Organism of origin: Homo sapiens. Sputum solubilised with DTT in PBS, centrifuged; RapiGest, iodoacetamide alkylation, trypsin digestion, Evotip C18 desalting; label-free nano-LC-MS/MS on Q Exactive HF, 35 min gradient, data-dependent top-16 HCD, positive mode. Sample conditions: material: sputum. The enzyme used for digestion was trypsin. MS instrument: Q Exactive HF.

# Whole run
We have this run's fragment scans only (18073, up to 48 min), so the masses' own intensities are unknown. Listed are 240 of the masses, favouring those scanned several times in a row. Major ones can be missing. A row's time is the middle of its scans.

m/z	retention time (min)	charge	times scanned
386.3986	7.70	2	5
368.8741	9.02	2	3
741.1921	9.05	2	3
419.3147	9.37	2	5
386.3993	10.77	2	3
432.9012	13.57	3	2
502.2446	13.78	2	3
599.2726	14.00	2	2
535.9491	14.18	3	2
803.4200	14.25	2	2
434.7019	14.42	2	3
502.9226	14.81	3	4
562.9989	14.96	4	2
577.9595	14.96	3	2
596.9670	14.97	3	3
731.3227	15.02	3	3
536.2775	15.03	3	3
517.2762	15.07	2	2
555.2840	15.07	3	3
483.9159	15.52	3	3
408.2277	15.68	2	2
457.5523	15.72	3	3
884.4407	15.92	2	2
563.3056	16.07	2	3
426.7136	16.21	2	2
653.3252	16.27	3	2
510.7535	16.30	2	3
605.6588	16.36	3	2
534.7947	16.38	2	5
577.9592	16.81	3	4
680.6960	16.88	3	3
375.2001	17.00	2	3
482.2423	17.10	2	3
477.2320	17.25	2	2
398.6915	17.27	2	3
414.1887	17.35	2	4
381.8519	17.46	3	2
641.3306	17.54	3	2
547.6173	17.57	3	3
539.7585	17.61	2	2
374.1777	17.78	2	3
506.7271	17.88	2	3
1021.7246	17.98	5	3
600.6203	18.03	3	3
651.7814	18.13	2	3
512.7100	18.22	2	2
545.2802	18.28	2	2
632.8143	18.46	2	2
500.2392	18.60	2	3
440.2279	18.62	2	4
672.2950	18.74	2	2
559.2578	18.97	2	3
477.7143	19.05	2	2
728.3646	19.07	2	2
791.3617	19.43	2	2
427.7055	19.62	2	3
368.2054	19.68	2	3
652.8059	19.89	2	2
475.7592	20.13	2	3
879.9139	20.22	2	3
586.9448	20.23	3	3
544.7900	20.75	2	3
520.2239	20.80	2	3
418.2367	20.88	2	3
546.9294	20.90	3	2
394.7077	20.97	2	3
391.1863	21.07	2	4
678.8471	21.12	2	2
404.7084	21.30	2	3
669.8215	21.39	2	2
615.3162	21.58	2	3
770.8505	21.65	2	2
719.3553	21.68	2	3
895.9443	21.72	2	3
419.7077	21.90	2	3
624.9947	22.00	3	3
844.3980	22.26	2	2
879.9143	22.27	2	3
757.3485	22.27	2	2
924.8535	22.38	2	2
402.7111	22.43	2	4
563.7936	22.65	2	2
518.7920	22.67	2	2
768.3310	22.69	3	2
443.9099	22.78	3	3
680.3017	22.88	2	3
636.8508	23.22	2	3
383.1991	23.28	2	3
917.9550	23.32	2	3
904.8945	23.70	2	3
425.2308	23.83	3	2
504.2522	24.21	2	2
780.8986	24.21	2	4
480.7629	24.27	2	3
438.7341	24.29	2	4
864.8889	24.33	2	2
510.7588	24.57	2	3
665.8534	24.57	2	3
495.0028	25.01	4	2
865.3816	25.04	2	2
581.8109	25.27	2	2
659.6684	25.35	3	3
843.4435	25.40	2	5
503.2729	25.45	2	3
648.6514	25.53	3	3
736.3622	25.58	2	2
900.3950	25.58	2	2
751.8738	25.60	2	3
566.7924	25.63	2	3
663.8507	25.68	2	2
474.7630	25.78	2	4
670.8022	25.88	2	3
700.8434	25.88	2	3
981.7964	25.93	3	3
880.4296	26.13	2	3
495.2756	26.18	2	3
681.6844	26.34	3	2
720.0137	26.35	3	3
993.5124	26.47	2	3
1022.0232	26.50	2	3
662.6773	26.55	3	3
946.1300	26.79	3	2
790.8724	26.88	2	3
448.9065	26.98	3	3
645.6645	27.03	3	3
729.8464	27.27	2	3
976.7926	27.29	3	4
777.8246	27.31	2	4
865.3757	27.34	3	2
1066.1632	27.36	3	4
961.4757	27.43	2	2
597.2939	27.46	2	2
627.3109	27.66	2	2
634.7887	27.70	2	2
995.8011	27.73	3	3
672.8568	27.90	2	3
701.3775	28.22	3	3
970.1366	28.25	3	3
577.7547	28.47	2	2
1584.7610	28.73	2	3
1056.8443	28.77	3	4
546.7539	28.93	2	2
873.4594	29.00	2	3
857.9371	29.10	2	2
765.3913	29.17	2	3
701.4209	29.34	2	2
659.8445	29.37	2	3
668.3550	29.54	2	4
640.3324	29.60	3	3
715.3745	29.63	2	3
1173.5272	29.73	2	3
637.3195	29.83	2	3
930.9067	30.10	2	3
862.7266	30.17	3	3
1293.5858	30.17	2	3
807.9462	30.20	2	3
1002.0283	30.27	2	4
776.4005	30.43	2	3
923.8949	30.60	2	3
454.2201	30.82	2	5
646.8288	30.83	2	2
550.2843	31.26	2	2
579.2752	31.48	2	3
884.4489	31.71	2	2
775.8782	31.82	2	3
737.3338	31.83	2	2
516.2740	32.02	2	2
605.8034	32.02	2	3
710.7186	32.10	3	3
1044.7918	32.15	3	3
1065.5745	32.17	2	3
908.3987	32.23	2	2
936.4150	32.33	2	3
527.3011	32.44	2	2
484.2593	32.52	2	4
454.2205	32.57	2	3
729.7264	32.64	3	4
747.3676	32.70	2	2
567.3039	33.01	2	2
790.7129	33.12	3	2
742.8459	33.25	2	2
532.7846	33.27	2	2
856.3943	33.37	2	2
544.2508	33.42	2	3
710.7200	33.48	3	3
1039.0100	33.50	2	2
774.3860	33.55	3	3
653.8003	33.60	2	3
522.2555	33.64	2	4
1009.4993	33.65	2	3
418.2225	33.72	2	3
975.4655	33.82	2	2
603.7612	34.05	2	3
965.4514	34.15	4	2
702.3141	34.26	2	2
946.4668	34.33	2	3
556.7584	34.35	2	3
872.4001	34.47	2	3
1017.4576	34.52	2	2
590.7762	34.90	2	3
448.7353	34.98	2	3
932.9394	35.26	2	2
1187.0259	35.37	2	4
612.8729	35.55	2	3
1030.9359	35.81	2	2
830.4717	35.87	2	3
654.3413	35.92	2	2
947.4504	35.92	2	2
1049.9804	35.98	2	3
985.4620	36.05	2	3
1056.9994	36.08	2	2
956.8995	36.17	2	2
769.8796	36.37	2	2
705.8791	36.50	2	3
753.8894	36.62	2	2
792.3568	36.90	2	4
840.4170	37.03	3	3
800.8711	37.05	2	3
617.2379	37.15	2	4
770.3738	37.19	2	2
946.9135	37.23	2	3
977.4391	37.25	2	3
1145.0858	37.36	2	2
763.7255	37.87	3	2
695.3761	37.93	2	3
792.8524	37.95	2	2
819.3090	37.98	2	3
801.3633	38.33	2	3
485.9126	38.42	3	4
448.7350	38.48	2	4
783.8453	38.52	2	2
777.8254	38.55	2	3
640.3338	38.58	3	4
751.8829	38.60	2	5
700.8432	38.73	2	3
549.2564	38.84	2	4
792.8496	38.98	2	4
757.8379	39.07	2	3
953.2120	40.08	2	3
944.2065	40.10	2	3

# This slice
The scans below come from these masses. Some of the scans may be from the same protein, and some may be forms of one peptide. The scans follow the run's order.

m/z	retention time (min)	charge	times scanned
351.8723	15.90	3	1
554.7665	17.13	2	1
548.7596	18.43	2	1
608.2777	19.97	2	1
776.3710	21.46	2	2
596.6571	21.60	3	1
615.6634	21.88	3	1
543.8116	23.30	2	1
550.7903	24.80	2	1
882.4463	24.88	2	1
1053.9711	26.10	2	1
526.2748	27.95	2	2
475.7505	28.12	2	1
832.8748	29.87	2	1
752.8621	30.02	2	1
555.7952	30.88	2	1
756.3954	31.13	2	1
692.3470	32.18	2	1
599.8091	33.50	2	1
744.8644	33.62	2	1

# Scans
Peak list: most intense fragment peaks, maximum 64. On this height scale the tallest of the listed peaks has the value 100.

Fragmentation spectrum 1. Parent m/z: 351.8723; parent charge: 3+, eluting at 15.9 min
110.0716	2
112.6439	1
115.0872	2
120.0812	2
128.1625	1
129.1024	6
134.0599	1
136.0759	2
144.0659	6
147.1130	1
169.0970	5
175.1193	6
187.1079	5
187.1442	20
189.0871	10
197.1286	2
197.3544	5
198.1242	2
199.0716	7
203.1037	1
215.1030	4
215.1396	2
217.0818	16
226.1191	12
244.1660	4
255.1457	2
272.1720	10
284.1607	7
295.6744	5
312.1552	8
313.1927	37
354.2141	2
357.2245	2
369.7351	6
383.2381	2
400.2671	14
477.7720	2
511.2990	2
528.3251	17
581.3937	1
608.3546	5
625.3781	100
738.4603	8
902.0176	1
Call: VDTLPQKPR
Conf.: very high
Source protein: Uteroglobin (SCGB1A1, P11684)
Explained peaks: 175.1193 y1; 187.1079 a2; 187.1442 TL-CO internal; 189.0871 DT-CO internal; 197.1286 TL-H2O internal; 198.1242 PQ-CO internal; 199.0716 DT-H2O internal; 215.1030 b2; 215.1396 TL internal; 217.0818 DT internal; 226.1191 PQ internal; 255.1457 y2-NH3; 272.1720 y2; 313.1927 y5++; 354.2141 PQK internal; 369.7351 y6++; 383.2381 y3-NH3; 400.2671 y3; 477.7720 y8++; 511.2990 y4-NH3; 528.3251 y4; 608.3546 y5-NH3; 625.3781 y5; 738.4603 y6

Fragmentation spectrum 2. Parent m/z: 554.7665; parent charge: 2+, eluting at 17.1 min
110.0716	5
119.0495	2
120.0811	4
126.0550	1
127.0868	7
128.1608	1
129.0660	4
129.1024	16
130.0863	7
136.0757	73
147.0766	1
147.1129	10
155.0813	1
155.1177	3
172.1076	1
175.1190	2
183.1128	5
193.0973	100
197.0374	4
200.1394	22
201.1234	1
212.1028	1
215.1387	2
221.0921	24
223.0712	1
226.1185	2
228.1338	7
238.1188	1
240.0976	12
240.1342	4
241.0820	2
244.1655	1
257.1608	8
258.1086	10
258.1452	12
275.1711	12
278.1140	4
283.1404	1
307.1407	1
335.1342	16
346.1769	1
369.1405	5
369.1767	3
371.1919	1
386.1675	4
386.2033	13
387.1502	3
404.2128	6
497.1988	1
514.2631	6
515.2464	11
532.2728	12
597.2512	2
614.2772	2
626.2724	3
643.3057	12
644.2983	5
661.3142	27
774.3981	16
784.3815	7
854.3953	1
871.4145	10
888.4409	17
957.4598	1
Call: GYNIEQEQK
Conf.: very high
Source protein: Actin-related protein 2 (ACTR2, P61160)
Explained peaks: 129.1024 y1-H2O; 130.0863 y1-NH3; 136.0757 Imm-Y; 147.1129 y1; 193.0973 a2; 200.1394 NI-CO internal; 221.0921 b2; 228.1338 NI internal; 240.0976 EQ-H2O internal; 257.1608 y2-H2O; 258.1086 EQ internal; 258.1452 y2-NH3; 275.1711 y2; 278.1140 YN internal; 307.1407 a3; 335.1342 b3; 369.1405 EQE-H2O internal; 371.1919 IEQ internal; 386.1675 QEQ internal; 386.2033 y3-H2O; 387.1502 EQE internal; 404.2128 y3; 514.2631 y4-H2O; 515.2464 y4-NH3; 532.2728 y4; 643.3057 y5-H2O; 661.3142 y5; 774.3981 y6; 871.4145 y7-NH3; 888.4409 y7

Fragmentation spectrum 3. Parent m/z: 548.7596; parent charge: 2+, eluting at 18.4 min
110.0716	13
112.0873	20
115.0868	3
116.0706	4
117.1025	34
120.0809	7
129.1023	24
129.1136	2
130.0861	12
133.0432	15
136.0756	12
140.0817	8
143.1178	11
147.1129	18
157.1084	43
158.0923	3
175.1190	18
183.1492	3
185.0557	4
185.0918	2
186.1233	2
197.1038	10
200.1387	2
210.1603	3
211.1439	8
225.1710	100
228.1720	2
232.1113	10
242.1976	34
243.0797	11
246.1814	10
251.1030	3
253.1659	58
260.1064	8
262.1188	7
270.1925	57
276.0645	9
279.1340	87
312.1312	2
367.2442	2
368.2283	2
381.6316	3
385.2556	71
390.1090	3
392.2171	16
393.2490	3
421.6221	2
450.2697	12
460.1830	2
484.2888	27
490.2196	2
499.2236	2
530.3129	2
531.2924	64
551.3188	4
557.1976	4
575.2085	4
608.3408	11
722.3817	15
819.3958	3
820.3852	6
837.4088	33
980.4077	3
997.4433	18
Call: VC(+57.02)DNGTGFVK
Conf.: very high
Source protein: Actin-related protein 2 (ACTR2, P61160)
Explained peaks: 120.0809 Imm-F; 129.1023 y1-H2O; 130.0861 y1-NH3; 133.0432 Imm-C(cam); 147.1129 y1; 228.1720 y2-H2O; 232.1113 a2; 246.1814 y2; 260.1064 b2; 393.2490 y3; 450.2697 y4; 490.2196 y9-H2O++; 499.2236 y9++; 551.3188 y5; 608.3408 y6; 722.3817 y7; 819.3958 y8-H2O; 820.3852 y8-NH3; 837.4088 y8; 980.4077 y9-NH3; 997.4433 y9

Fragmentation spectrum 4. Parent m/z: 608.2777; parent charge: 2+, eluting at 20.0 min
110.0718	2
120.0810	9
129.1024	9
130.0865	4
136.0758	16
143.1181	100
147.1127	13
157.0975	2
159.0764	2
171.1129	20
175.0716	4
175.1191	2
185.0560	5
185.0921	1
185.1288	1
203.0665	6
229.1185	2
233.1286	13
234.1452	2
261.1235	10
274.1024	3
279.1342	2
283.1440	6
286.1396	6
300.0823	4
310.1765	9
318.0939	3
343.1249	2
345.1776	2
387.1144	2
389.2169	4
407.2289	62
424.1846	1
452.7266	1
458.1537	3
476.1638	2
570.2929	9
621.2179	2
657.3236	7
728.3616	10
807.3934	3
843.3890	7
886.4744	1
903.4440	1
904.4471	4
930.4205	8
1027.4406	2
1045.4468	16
Call: GIDSDASYPYK
Conf.: very high
Source protein: Cathepsin S (CTSS, P25774)
Explained peaks: 129.1024 y1-H2O; 130.0865 y1-NH3; 136.0758 Imm-Y; 143.1181 a2; 147.1127 y1; 159.0764 AS internal; 171.1129 b2; 175.0716 DS-CO internal; 185.0560 DS-H2O internal; 203.0665 DS internal; 229.1185 ID internal; 233.1286 YP-CO internal; 261.1235 YP internal; 274.1024 SDA internal; 286.1396 b3; 300.0823 DSD-H2O internal; 310.1765 y2; 318.0939 DSD internal; 389.2169 y3-H2O; 407.2289 y3; 424.1846 YPY internal; 570.2929 y4; 657.3236 y5; 728.3616 y6; 843.3890 y7; 930.4205 y8; 1027.4406 y9-H2O; 1045.4468 y9

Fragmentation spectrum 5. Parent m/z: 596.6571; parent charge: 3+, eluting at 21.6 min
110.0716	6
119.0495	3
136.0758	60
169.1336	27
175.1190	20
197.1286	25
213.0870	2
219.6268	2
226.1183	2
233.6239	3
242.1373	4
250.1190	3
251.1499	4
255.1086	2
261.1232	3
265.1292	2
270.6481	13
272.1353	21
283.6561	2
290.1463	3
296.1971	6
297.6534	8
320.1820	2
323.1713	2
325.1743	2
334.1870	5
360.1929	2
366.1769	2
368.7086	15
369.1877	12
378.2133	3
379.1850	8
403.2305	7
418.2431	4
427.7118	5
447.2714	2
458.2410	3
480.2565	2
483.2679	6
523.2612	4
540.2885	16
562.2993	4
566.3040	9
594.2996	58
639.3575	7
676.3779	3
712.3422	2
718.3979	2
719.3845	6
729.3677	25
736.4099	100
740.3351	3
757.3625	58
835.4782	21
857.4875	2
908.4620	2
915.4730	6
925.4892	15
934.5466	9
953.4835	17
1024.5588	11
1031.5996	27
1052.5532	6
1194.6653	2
Call: RDPPQYPVVPVHLDR
Conf.: very high
Source protein: Non-secretory ribonuclease (RNASE2, P10153)
Explained peaks: 110.0716 Imm-H; 136.0758 Imm-Y; 169.1336 PV-CO internal; 175.1190 y1; 197.1286 PV internal; 213.0870 DP internal; 226.1183 PQ internal; 233.6239 b4++; 251.1499 HL internal; 255.1086 b2-NH3; 261.1232 YP internal; 270.6481 y4++; 272.1353 b2; 290.1463 y2; 296.1971 PVV internal; 297.6534 b5++; 320.1820 y5++; 323.1713 PPQ internal; 334.1870 PVH internal; 360.1929 y6-NH3++; 366.1769 HLD internal; 368.7086 y6++; 369.1877 b3; 379.1850 b6++; 403.2305 y3; 418.2431 y7++; 427.7118 b7++; 447.2714 PVHL internal; 523.2612 y4-NH3; 540.2885 y4; 562.2993 PVHLD internal; 566.3040 b10-H2O++; 594.2996 b5; 639.3575 y5; 718.3979 y6-H2O; 719.3845 y6-NH3; 729.3677 a6; 736.4099 y6; 740.3351 b6-NH3; 757.3625 b6; 835.4782 y7; 925.4892 a8; 934.5466 y8; 953.4835 b8; 1024.5588 a9; 1031.5996 y9; 1052.5532 b9; 1194.6653 y10

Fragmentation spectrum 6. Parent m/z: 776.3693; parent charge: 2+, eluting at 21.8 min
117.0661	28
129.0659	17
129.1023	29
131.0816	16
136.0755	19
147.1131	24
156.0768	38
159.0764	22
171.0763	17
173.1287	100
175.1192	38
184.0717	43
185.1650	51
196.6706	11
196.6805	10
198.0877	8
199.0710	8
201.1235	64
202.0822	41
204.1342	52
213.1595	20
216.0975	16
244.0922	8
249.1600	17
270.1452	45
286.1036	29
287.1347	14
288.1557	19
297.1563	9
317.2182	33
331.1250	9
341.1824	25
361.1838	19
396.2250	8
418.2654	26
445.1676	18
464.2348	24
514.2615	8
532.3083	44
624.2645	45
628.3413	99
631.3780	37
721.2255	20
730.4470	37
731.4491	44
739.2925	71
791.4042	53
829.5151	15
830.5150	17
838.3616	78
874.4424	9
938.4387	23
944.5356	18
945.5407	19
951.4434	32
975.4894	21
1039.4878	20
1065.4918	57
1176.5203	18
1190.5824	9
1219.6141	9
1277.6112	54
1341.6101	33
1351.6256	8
Call: SLSAQNLVDC(+57.02)STEK
Conf.: very high
Source protein: Cathepsin S (CTSS, P25774)
Explained peaks: 129.1023 y1-H2O; 147.1131 y1; 173.1287 a2; 201.1235 b2; 270.1452 b3-H2O; 287.1347 SAQ internal; 288.1557 b3; 341.1824 b4-H2O; 464.2348 y4; 624.2645 y5; 739.2925 y6; 838.3616 y7; 951.4434 y8; 1065.4918 y9; 1176.5203 y10-NH3; 1351.6256 y12

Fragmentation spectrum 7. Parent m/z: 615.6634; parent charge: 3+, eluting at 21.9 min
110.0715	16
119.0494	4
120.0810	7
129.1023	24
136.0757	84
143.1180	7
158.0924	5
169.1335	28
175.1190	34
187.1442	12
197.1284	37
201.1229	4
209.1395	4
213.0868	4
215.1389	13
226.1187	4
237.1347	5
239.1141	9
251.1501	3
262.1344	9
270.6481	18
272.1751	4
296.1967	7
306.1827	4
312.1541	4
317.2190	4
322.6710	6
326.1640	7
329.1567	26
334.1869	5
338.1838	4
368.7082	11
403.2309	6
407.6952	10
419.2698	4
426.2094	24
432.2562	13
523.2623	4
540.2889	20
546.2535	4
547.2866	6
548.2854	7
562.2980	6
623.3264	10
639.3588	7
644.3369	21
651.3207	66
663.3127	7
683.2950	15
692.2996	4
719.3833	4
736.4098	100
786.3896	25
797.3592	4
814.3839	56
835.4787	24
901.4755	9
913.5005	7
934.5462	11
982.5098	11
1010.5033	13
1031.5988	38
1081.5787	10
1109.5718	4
Against scan 5, this peptide measures about 57.02 Da heavier. Shared peaks include scan 5's y4, y4++, y5, y6, y6++, y7, y8 and y9. Shifted by that mass, divided by the ion's charge: scan 5's b2 to 329.1567, b3 to 426.2094, b4++ to 262.1344, b5 to 651.3207, b5++ to 326.1640.
Call: (+57.02)-RDPPQYPVVPVHLDR
Conf.: moderate
Source protein: Non-secretory ribonuclease (RNASE2, P10153), if the peptide is right
Explained peaks: 110.0715 Imm-H; 136.0757 Imm-Y; 158.0924 y1-NH3; 169.1335 PV-CO internal; 175.1190 y1; 197.1284 PV internal; 209.1395 VH-CO internal; 213.0868 DP internal; 226.1187 PQ internal; 237.1347 VH internal; 251.1501 HL internal; 262.1344 b4++; 270.6481 y4++; 296.1967 PVV internal; 326.1640 b5++; 329.1567 b2; 334.1869 PVH internal; 368.7082 y6++; 403.2309 y3; 407.6952 b6++; 426.2094 b3; 523.2623 b4; 540.2889 y4; 562.2980 PVHLD internal; 623.3264 a5; 639.3588 y5; 651.3207 b5; 719.3833 y6-NH3; 736.4098 y6; 786.3896 a6; 797.3592 b6-NH3; 814.3839 b6; 835.4787 y7; 934.5462 y8; 982.5098 a8; 1010.5033 b8; 1031.5988 y9; 1081.5787 a9; 1109.5718 b9

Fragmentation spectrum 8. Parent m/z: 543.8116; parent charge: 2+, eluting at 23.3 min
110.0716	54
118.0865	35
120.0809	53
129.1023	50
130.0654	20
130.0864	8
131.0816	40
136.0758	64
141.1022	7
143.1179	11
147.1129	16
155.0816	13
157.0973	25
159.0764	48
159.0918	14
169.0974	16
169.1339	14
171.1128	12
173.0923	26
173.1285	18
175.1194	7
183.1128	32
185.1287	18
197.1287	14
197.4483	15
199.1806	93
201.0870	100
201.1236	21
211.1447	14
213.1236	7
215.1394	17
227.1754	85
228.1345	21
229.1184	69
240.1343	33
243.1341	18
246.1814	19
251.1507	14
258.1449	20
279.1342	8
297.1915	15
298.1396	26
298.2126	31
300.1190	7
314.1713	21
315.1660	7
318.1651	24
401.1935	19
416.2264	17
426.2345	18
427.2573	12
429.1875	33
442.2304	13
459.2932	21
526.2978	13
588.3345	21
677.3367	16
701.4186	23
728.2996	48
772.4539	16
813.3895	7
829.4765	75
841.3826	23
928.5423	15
Call: SAVGALEAQLK
Conf.: very high
Source protein: Cathepsin S (CTSS, P25774)
Explained peaks: 129.1023 y1-H2O; 130.0864 y1-NH3; 131.0816 a2; 147.1129 y1; 159.0764 b2; 228.1345 AVG internal; 240.1343 b3-H2O; 258.1449 b3; 314.1713 ALE internal; 315.1660 b4; 442.2304 LEAQ internal; 459.2932 y4; 588.3345 y5; 701.4186 y6; 772.4539 y7; 829.4765 y8; 928.5423 y9

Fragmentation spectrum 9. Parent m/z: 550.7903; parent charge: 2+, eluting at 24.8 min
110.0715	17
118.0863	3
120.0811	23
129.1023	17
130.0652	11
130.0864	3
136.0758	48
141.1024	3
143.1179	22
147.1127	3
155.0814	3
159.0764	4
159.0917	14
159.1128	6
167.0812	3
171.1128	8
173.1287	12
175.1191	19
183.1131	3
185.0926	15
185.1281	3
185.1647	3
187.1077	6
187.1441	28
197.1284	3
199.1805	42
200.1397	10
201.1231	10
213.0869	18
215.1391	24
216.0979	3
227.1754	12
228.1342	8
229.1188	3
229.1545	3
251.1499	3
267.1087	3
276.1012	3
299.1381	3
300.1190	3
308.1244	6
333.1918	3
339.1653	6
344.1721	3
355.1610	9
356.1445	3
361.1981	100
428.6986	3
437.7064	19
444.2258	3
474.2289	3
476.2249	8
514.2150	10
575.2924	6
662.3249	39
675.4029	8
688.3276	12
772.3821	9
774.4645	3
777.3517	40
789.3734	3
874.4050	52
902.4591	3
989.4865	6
Call: ILPDSVDWR
Conf.: very high
Source protein: Cathepsin S (CTSS, P25774)
Explained peaks: 159.0917 Imm-W; 159.1128 SV-CO internal; 175.1191 y1; 185.0926 PD-CO internal; 187.1077 SV internal; 199.1805 a2; 213.0869 PD internal; 227.1754 b2; 300.1190 PDS internal; 344.1721 y2-NH3; 361.1981 y2; 428.6986 y7-H2O++; 437.7064 y7++; 476.2249 y3; 514.2150 PDSVD internal; 575.2924 y4; 662.3249 y5; 777.3517 y6; 874.4050 y7

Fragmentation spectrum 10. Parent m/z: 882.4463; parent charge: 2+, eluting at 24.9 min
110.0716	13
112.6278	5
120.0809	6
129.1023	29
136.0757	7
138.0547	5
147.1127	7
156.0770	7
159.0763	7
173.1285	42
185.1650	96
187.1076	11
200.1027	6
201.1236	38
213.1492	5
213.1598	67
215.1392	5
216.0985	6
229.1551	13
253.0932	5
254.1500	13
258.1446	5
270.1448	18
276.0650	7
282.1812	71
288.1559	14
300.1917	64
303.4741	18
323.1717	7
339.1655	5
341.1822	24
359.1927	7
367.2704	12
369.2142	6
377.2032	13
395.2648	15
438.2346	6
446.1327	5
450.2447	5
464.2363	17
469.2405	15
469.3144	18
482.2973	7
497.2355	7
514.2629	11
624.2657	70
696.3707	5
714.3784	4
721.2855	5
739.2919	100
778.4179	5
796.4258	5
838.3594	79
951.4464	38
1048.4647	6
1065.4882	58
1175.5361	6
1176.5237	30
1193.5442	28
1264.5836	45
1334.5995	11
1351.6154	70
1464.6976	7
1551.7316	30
Relative to scan 6, the neutral mass is about 212.15 Da heavier. Shared peaks include that scan's y1, y4, y5, y6, y7, y8, y9 and y12.
Call: LVSLSAQNLVDC(+57.02)STEK
Conf.: very high
Source protein: Cathepsin S (CTSS, P25774)
Explained peaks: 129.1023 y1-H2O; 147.1127 y1; 159.0763 SA internal; 173.1285 SL-CO internal; 185.1650 a2; 187.1076 VS internal; 200.1027 AQ internal; 201.1236 SL internal; 213.1598 b2; 258.1446 y2-H2O; 270.1448 SLS-H2O internal; 276.0650 DC(+57.02) internal; 282.1812 b3-H2O; 288.1559 SLS internal; 300.1917 b3; 359.1927 y3-H2O; 377.2032 y3; 395.2648 b4-H2O; 464.2363 y4; 482.2973 b5-H2O; 624.2657 y5; 721.2855 y6-H2O; 739.2919 y6; 796.4258 b8-NH3; 838.3594 y7; 951.4464 y8; 1048.4647 y9-NH3; 1065.4882 y9; 1175.5361 y10-H2O; 1176.5237 y10-NH3; 1193.5442 y10; 1264.5836 y11; 1334.5995 y12-NH3; 1351.6154 y12; 1464.6976 y13; 1551.7316 y14

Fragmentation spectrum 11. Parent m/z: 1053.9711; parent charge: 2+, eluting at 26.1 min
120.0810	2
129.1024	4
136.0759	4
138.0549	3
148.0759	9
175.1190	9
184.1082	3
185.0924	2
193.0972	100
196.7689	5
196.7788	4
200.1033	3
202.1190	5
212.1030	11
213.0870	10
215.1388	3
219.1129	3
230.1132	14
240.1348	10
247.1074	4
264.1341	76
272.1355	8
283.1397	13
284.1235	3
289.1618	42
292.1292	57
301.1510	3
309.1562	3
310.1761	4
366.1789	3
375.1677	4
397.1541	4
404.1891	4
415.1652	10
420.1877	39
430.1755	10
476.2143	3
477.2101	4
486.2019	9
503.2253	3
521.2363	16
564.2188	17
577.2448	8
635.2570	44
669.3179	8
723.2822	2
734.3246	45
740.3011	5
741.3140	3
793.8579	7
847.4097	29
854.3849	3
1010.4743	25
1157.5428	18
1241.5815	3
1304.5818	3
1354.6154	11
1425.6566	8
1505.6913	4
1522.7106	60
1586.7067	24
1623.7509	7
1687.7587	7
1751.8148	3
Call: (+57.02)-YAQTPANM(+15.99)FYIVAC(+57.02)DNR
Conf.: moderate
Source protein: Non-secretory ribonuclease (RNASE2, P10153), if the peptide is right
Explained peaks: 120.0810 Imm-F; 136.0759 Imm-Y; 175.1190 y1; 193.0972 a1; 200.1033 AQ internal; 202.1190 QT-CO internal; 212.1030 QT-H2O internal; 230.1132 QT internal; 264.1341 a2; 272.1355 y2-NH3; 283.1397 PAN internal; 289.1618 y2; 292.1292 b2; 301.1510 AQT internal; 404.1891 y3; 420.1877 b3; 430.1755 PANM(+15.99) internal; 503.2253 b4-H2O; 521.2363 b4; 564.2188 y4; 577.2448 PANM(+15.99)F internal; 635.2570 y5; 734.3246 y6; 793.8579 y13++; 847.4097 y7; 1010.4743 y8; 1157.5428 y9; 1304.5818 y10; 1354.6154 y11-CH4SO; 1425.6566 y12-CH4SO; 1522.7106 y13-CH4SO; 1586.7067 y13; 1623.7509 y14-CH4SO; 1687.7587 y14; 1751.8148 y15-CH4SO

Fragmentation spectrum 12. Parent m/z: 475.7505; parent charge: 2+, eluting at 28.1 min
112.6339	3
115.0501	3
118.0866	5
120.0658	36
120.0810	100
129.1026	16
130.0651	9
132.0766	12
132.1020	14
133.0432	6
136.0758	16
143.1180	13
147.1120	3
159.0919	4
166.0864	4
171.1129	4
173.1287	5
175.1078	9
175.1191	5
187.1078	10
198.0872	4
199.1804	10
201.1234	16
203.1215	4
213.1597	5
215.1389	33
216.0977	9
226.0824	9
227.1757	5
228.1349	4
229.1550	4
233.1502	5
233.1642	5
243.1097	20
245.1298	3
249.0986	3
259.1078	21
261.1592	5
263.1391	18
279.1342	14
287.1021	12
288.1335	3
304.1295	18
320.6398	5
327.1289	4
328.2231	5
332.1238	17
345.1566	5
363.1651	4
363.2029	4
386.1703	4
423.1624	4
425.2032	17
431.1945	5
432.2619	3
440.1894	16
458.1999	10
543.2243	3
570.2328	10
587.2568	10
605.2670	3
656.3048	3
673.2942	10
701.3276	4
Call: NQNTFLLT
Conf.: very high
Source protein: Non-secretory ribonuclease (RNASE2, P10153)
Explained peaks: 120.0658 y1; 120.0810 Imm-F; 215.1389 y2-H2O; 226.0824 b2-NH3; 233.1502 y2; 243.1097 b2; 328.2231 y3-H2O; 345.1566 NTF-H2O internal; 363.1651 NTF internal; 440.1894 b4-H2O; 458.1999 b4; 587.2568 b5-H2O; 605.2670 b5; 701.3276 b6-NH3

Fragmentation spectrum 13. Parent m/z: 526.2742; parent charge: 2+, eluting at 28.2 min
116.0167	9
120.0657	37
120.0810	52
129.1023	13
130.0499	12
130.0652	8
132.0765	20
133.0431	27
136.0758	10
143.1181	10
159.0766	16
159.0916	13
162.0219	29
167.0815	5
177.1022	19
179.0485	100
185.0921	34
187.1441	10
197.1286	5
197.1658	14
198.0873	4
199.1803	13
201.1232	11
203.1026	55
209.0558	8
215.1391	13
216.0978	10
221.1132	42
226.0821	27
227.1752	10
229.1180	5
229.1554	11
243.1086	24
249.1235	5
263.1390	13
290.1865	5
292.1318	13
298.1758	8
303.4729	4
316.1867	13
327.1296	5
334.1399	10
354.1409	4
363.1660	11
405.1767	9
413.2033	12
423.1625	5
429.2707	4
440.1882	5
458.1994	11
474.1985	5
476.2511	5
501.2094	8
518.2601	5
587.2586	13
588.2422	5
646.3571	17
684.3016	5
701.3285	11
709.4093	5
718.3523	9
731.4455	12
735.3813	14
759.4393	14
Relative to scan 12, the neutral mass is about 101.05 Da heavier. The peaks in common include that scan's b2, b4 and y1.
Call: NQNTFLLTT
Conf.: very high
Source protein: Non-secretory ribonuclease (RNASE2, P10153)
Explained peaks: 120.0657 y1; 120.0810 Imm-F; 203.1026 y2-H2O; 221.1132 y2; 226.0821 b2-NH3; 243.1086 b2; 316.1867 y3-H2O; 363.1660 NTF internal; 429.2707 y4-H2O; 440.1882 b4-H2O; 458.1994 b4; 476.2511 NTFL internal; 587.2586 b5-H2O; 588.2422 b5-NH3; 701.3285 b6-NH3; 718.3523 b6

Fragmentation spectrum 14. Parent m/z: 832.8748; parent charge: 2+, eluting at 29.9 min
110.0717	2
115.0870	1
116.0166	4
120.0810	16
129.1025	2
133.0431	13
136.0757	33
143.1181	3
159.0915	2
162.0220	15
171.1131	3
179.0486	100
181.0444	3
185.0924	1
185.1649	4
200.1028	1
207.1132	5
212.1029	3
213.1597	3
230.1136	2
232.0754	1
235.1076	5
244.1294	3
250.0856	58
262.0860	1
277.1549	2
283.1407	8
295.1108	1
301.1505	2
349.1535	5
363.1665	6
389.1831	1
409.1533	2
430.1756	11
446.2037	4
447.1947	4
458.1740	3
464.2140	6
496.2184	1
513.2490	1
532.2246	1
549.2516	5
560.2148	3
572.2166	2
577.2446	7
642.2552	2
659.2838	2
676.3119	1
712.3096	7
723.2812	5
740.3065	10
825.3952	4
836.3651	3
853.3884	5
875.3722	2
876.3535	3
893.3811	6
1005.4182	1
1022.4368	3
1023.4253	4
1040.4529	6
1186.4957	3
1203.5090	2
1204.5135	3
Call: YAQTPANM(+15.99)FYIVAC(+57.02)
Conf.: high
Source protein: Non-secretory ribonuclease (RNASE2, P10153)
Explained peaks: 120.0810 Imm-F; 133.0431 Imm-C(cam); 136.0757 Imm-Y; 143.1181 VA-CO internal; 171.1131 VA internal; 179.0486 y1; 185.1649 IV-CO internal; 200.1028 AQ internal; 207.1132 a2; 212.1029 QT-H2O internal; 213.1597 IV internal; 230.1136 QT internal; 232.0754 y2-H2O; 235.1076 b2; 250.0856 y2; 262.0860 NM(+15.99) internal; 277.1549 YI internal; 283.1407 PAN internal; 295.1108 M(+15.99)F internal; 301.1505 AQT internal; 349.1535 y3; 363.1665 b3; 409.1533 NM(+15.99)F internal; 430.1756 PANM(+15.99) internal; 446.2037 b4-H2O; 458.1740 M(+15.99)FY internal; 464.2140 b4; 572.2166 NM(+15.99)FY internal; 577.2446 PANM(+15.99)F internal; 740.3065 PANM(+15.99)FY internal; 875.3722 b8-H2O; 876.3535 b8-NH3; 893.3811 b8; 1022.4368 b9-H2O; 1023.4253 b9-NH3; 1040.4529 b9; 1186.4957 b10-NH3; 1203.5090 b10

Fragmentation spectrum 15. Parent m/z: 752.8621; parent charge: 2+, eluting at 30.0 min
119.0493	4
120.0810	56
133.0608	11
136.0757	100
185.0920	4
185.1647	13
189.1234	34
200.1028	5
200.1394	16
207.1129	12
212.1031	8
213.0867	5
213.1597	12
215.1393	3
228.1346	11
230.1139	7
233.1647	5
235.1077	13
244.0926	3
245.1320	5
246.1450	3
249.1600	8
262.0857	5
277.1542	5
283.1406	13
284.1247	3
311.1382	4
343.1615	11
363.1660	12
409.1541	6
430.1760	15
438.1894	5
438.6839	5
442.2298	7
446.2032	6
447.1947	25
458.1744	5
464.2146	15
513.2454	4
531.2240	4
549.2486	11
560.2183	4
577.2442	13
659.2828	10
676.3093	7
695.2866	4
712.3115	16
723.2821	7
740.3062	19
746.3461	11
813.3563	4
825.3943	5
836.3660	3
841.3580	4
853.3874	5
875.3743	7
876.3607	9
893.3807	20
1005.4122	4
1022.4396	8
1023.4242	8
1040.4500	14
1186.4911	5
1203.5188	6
Against scan 14, this peptide measures about 160.03 Da lighter. The peaks in common include that scan's b2, b3, b4, b8, b9 and b10. Shifted by that mass: that scan's y3 to 189.1234 (y2 here).
Call: YAQTPANM(+15.99)FYIVA
Conf.: very high
Source protein: Non-secretory ribonuclease (RNASE2, P10153)
Explained peaks: 120.0810 Imm-F; 136.0757 Imm-Y; 185.1647 IV-CO internal; 189.1234 y2; 200.1028 AQ internal; 207.1129 a2; 212.1031 QT-H2O internal; 213.1597 IV internal; 230.1139 QT internal; 235.1077 b2; 249.1600 YI-CO internal; 262.0857 NM(+15.99) internal; 277.1542 YI internal; 283.1406 PAN internal; 311.1382 FY internal; 363.1660 b3; 409.1541 NM(+15.99)F internal; 430.1760 PANM(+15.99) internal; 446.2032 b4-H2O; 458.1744 M(+15.99)FY internal; 464.2146 b4; 577.2442 PANM(+15.99)F internal; 740.3062 PANM(+15.99)FY internal; 746.3461 b7; 875.3743 b8-H2O; 876.3607 b8-NH3; 893.3807 b8; 1022.4396 b9-H2O; 1023.4242 b9-NH3; 1040.4500 b9; 1186.4911 b10-NH3; 1203.5188 b10

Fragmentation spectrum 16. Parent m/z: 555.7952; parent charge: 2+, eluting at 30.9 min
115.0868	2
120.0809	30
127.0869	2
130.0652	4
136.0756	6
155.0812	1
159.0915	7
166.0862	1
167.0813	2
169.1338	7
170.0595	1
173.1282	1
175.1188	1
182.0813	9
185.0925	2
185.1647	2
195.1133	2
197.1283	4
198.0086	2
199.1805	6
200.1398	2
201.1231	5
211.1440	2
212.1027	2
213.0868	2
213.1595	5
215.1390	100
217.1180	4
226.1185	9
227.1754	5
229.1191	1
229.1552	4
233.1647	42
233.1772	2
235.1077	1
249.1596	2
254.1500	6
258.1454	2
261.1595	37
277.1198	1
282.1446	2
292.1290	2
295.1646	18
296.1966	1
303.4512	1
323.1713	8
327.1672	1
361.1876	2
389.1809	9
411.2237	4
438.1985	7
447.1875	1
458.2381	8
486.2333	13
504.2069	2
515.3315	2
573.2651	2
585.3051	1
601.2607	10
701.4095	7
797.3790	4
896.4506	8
Call: DPPQYPVVPV
Conf.: very high
Source protein: Non-secretory ribonuclease (RNASE2, P10153)
Explained peaks: 136.0756 Imm-Y; 185.0925 a2; 197.1283 y2-H2O; 213.0868 b2; 215.1390 y2; 282.1446 a3; 292.1290 b3-H2O; 296.1966 y3-H2O; 323.1713 PPQ internal; 389.1809 PQY internal; 438.1985 b4; 486.2333 PPQY internal; 573.2651 a5; 585.3051 PQYPV internal; 601.2607 b5; 797.3790 b7; 896.4506 b8

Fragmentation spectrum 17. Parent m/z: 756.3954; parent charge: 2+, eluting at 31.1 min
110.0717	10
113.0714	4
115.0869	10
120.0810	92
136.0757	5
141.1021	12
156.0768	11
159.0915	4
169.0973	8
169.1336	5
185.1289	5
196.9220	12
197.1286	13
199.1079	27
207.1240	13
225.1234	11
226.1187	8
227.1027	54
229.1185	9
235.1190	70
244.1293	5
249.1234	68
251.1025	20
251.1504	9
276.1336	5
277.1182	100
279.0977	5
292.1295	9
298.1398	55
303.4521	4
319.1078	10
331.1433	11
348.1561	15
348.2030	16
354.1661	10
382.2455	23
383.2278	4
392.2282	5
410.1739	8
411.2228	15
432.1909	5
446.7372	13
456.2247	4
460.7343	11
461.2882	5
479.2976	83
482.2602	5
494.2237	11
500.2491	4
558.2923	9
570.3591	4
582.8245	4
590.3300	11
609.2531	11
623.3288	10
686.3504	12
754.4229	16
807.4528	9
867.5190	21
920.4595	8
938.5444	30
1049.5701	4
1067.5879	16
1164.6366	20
Call: FEAPEALFQPHLI
Conf.: very high
Source protein: Actin-related protein 2 (ACTR2, P61160)
Explained peaks: 110.0717 Imm-H; 120.0810 Imm-F; 141.1021 AP-CO internal; 169.0973 AP internal; 185.1289 AL internal; 199.1079 PE-CO internal; 207.1240 PH-CO internal; 226.1187 QP internal; 227.1027 PE internal; 235.1190 PH internal; 249.1234 a2; 251.1504 HL internal; 276.1336 FQ internal; 277.1182 b2; 298.1398 EAP internal; 348.1561 b3; 348.2030 PHL internal; 382.2455 y3; 411.2228 PEAL internal; 461.2882 y4-H2O; 479.2976 y4; 558.2923 PEALF internal; 582.8245 y10++; 590.3300 y5-NH3; 686.3504 PEALFQ internal; 754.4229 y6; 938.5444 y8; 1049.5701 y9-H2O; 1067.5879 y9; 1164.6366 y10

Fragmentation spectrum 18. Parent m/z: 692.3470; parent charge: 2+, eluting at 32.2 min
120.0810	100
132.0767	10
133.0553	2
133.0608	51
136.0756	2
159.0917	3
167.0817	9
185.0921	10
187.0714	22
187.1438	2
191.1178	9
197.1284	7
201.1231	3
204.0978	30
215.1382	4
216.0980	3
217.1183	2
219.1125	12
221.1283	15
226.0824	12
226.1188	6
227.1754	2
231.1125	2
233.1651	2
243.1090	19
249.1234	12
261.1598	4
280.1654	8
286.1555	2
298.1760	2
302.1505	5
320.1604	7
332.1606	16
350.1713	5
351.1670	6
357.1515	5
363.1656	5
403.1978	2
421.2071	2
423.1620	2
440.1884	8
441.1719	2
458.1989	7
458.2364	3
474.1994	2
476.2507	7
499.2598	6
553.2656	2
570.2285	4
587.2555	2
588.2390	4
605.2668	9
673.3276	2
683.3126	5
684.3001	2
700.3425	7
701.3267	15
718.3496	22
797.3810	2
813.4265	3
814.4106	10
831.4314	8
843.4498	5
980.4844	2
Against scan 13, the neutral mass is about 332.15 Da heavier. The peaks in common include scan 13's b2, b4 and b6. Moved by the same mass: that scan's y2 to 553.2656 (y5 here).
Call: NQNTFLLTTFAN
Conf.: very high
Source protein: Non-secretory ribonuclease (RNASE2, P10153)
Explained peaks: 120.0810 Imm-F; 133.0608 y1; 187.0714 y2-NH3; 187.1438 LT-CO internal; 191.1178 FA-CO internal; 197.1284 LT-H2O internal; 204.0978 y2; 215.1382 LT internal; 216.0980 NT internal; 219.1125 FA internal; 221.1283 TF-CO internal; 226.0824 b2-NH3; 227.1754 LL internal; 231.1125 TF-H2O internal; 233.1651 FL-CO internal; 243.1090 b2; 249.1234 TF internal; 261.1598 FL internal; 302.1505 TFA-H2O internal; 320.1604 TFA internal; 332.1606 TTF-H2O internal; 350.1713 TTF internal; 351.1670 y3; 357.1515 b3; 363.1656 NTF internal; 421.2071 TTFA internal; 440.1884 b4-H2O; 441.1719 b4-NH3; 458.1989 b4; 476.2507 NTFL internal; 553.2656 y5; 587.2555 b5-H2O; 588.2390 b5-NH3; 605.2668 b5; 700.3425 b6-H2O; 701.3267 b6-NH3; 718.3496 b6; 813.4265 b7-H2O; 814.4106 b7-NH3; 831.4314 b7

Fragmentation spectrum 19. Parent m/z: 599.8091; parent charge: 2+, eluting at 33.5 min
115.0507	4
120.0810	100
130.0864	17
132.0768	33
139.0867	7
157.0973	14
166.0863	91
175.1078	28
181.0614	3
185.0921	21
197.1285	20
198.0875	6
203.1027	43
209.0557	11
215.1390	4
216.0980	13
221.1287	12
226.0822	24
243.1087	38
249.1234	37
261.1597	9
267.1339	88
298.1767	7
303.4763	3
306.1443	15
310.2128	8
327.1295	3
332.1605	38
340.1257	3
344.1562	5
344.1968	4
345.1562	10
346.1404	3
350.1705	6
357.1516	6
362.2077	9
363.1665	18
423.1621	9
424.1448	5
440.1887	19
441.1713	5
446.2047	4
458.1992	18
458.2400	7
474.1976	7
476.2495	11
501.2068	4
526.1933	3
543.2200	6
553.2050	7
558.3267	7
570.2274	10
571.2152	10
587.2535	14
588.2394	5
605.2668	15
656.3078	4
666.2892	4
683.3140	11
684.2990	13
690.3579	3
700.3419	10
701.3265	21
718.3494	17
Relative to scan 13, the neutral mass is about 147.07 Da heavier. The peaks in common include that scan's b2, b4 and b6. Shifted by that mass: that scan's y1 to 267.1339 (y2 here).
Call: NQNTFLLTTF
Conf.: very high
Source protein: Non-secretory ribonuclease (RNASE2, P10153)
Explained peaks: 120.0810 Imm-F; 166.0863 y1; 175.1078 TT-CO internal; 185.0921 TT-H2O internal; 197.1285 LT-H2O internal; 198.0875 NT-H2O internal; 203.1027 TT internal; 215.1390 LT internal; 216.0980 NT internal; 226.0822 b2-NH3; 243.1087 b2; 249.1234 y2-H2O; 261.1597 FL internal; 267.1339 y2; 340.1257 b3-NH3; 344.1562 QNT internal; 344.1968 TFL-H2O internal; 345.1562 NTF-H2O internal; 350.1705 y3-H2O; 357.1516 b3; 362.2077 TFL internal; 363.1665 NTF internal; 440.1887 b4-H2O; 441.1713 b4-NH3; 458.1992 b4; 476.2495 NTFL internal; 587.2535 b5-H2O; 588.2394 b5-NH3; 605.2668 b5; 690.3579 a6; 700.3419 b6-H2O; 701.3265 b6-NH3; 718.3494 b6

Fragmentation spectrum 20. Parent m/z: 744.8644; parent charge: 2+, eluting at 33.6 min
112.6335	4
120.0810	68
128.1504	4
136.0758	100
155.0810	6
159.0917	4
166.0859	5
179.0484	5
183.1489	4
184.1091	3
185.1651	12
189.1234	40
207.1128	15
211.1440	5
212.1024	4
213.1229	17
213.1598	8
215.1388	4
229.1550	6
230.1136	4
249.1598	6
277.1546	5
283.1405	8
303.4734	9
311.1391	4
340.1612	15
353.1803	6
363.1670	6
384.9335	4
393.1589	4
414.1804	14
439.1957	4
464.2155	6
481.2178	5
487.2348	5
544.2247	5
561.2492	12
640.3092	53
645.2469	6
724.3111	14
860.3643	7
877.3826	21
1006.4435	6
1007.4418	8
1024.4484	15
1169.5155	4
Against scan 15, the neutral mass is about 16.00 Da lighter. Shared peaks include that scan's b3, b4 and y2. Moved by the same mass: that scan's b8 to 877.3826, b9 to 1024.4484.
Call: YAQTPANMFYIVA
Conf.: moderate
Source protein: Non-secretory ribonuclease (RNASE2, P10153), if the peptide is right
Explained peaks: 120.0810 Imm-F; 136.0758 Imm-Y; 185.1651 IV-CO internal; 189.1234 y2; 207.1128 a2; 212.1024 QT-H2O internal; 213.1598 IV internal; 230.1136 QT internal; 249.1598 YI-CO internal; 277.1546 YI internal; 283.1405 PAN internal; 311.1391 FY internal; 363.1670 b3; 393.1589 NMF internal; 414.1804 PANM internal; 464.2155 b4; 561.2492 PANMF internal; 724.3111 PANMFY internal; 860.3643 b8-NH3; 877.3826 b8; 1006.4435 b9-H2O; 1007.4418 b9-NH3; 1024.4484 b9; 1169.5155 b10-H2O

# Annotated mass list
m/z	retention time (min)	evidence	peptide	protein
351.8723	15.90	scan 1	VDTLPQKPR	SCGB1A1
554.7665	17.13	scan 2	GYNIEQEQK	ACTR2
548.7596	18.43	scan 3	VC(+57.02)DNGTGFVK	ACTR2
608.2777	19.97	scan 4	GIDSDASYPYK	CTSS
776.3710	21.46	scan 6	SLSAQNLVDC(+57.02)STEK	CTSS
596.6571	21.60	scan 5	RDPPQYPVVPVHLDR	RNASE2
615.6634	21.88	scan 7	(+57.02)-RDPPQYPVVPVHLDR (uncertain)	RNASE2, if the peptide is right
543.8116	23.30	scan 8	SAVGALEAQLK	CTSS
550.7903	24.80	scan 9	ILPDSVDWR	CTSS
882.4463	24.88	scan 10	LVSLSAQNLVDC(+57.02)STEK	CTSS
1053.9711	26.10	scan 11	(+57.02)-YAQTPANM(+15.99)FYIVAC(+57.02)DNR (uncertain)	RNASE2, if the peptide is right
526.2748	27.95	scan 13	NQNTFLLTT	RNASE2
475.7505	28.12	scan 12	NQNTFLLT	RNASE2
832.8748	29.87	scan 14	YAQTPANM(+15.99)FYIVAC(+57.02)	RNASE2
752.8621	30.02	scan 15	YAQTPANM(+15.99)FYIVA	RNASE2
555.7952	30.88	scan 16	DPPQYPVVPV	RNASE2
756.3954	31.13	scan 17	FEAPEALFQPHLI	ACTR2
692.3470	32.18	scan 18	NQNTFLLTTFAN	RNASE2
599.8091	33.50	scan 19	NQNTFLLTTF	RNASE2
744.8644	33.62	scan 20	YAQTPANMFYIVA (uncertain)	RNASE2, if the peptide is right

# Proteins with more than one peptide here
- Scans 2, 3 and 17: 3 peptides of Actin-related protein 2 (ACTR2, P61160). These scans cover residues 10-19, 224-232 and 259-271 of its 394 residues.
- Scans 4, 6, 8, 9 and 10: 5 peptides of Cathepsin S (CTSS, P25774). These scans cover residues 114-122, 143-153, 159-174 and 197-207 of its 331 residues.
- Scans 5, 12, 13, 14, 15, 16, 18 and 19: 8 peptides of Non-secretory ribonuclease (RNASE2, P10153). These scans cover residues 66-77, 125-138 and 145-159 of its 161 residues. Scans 7, 11 and 20 may belong here too.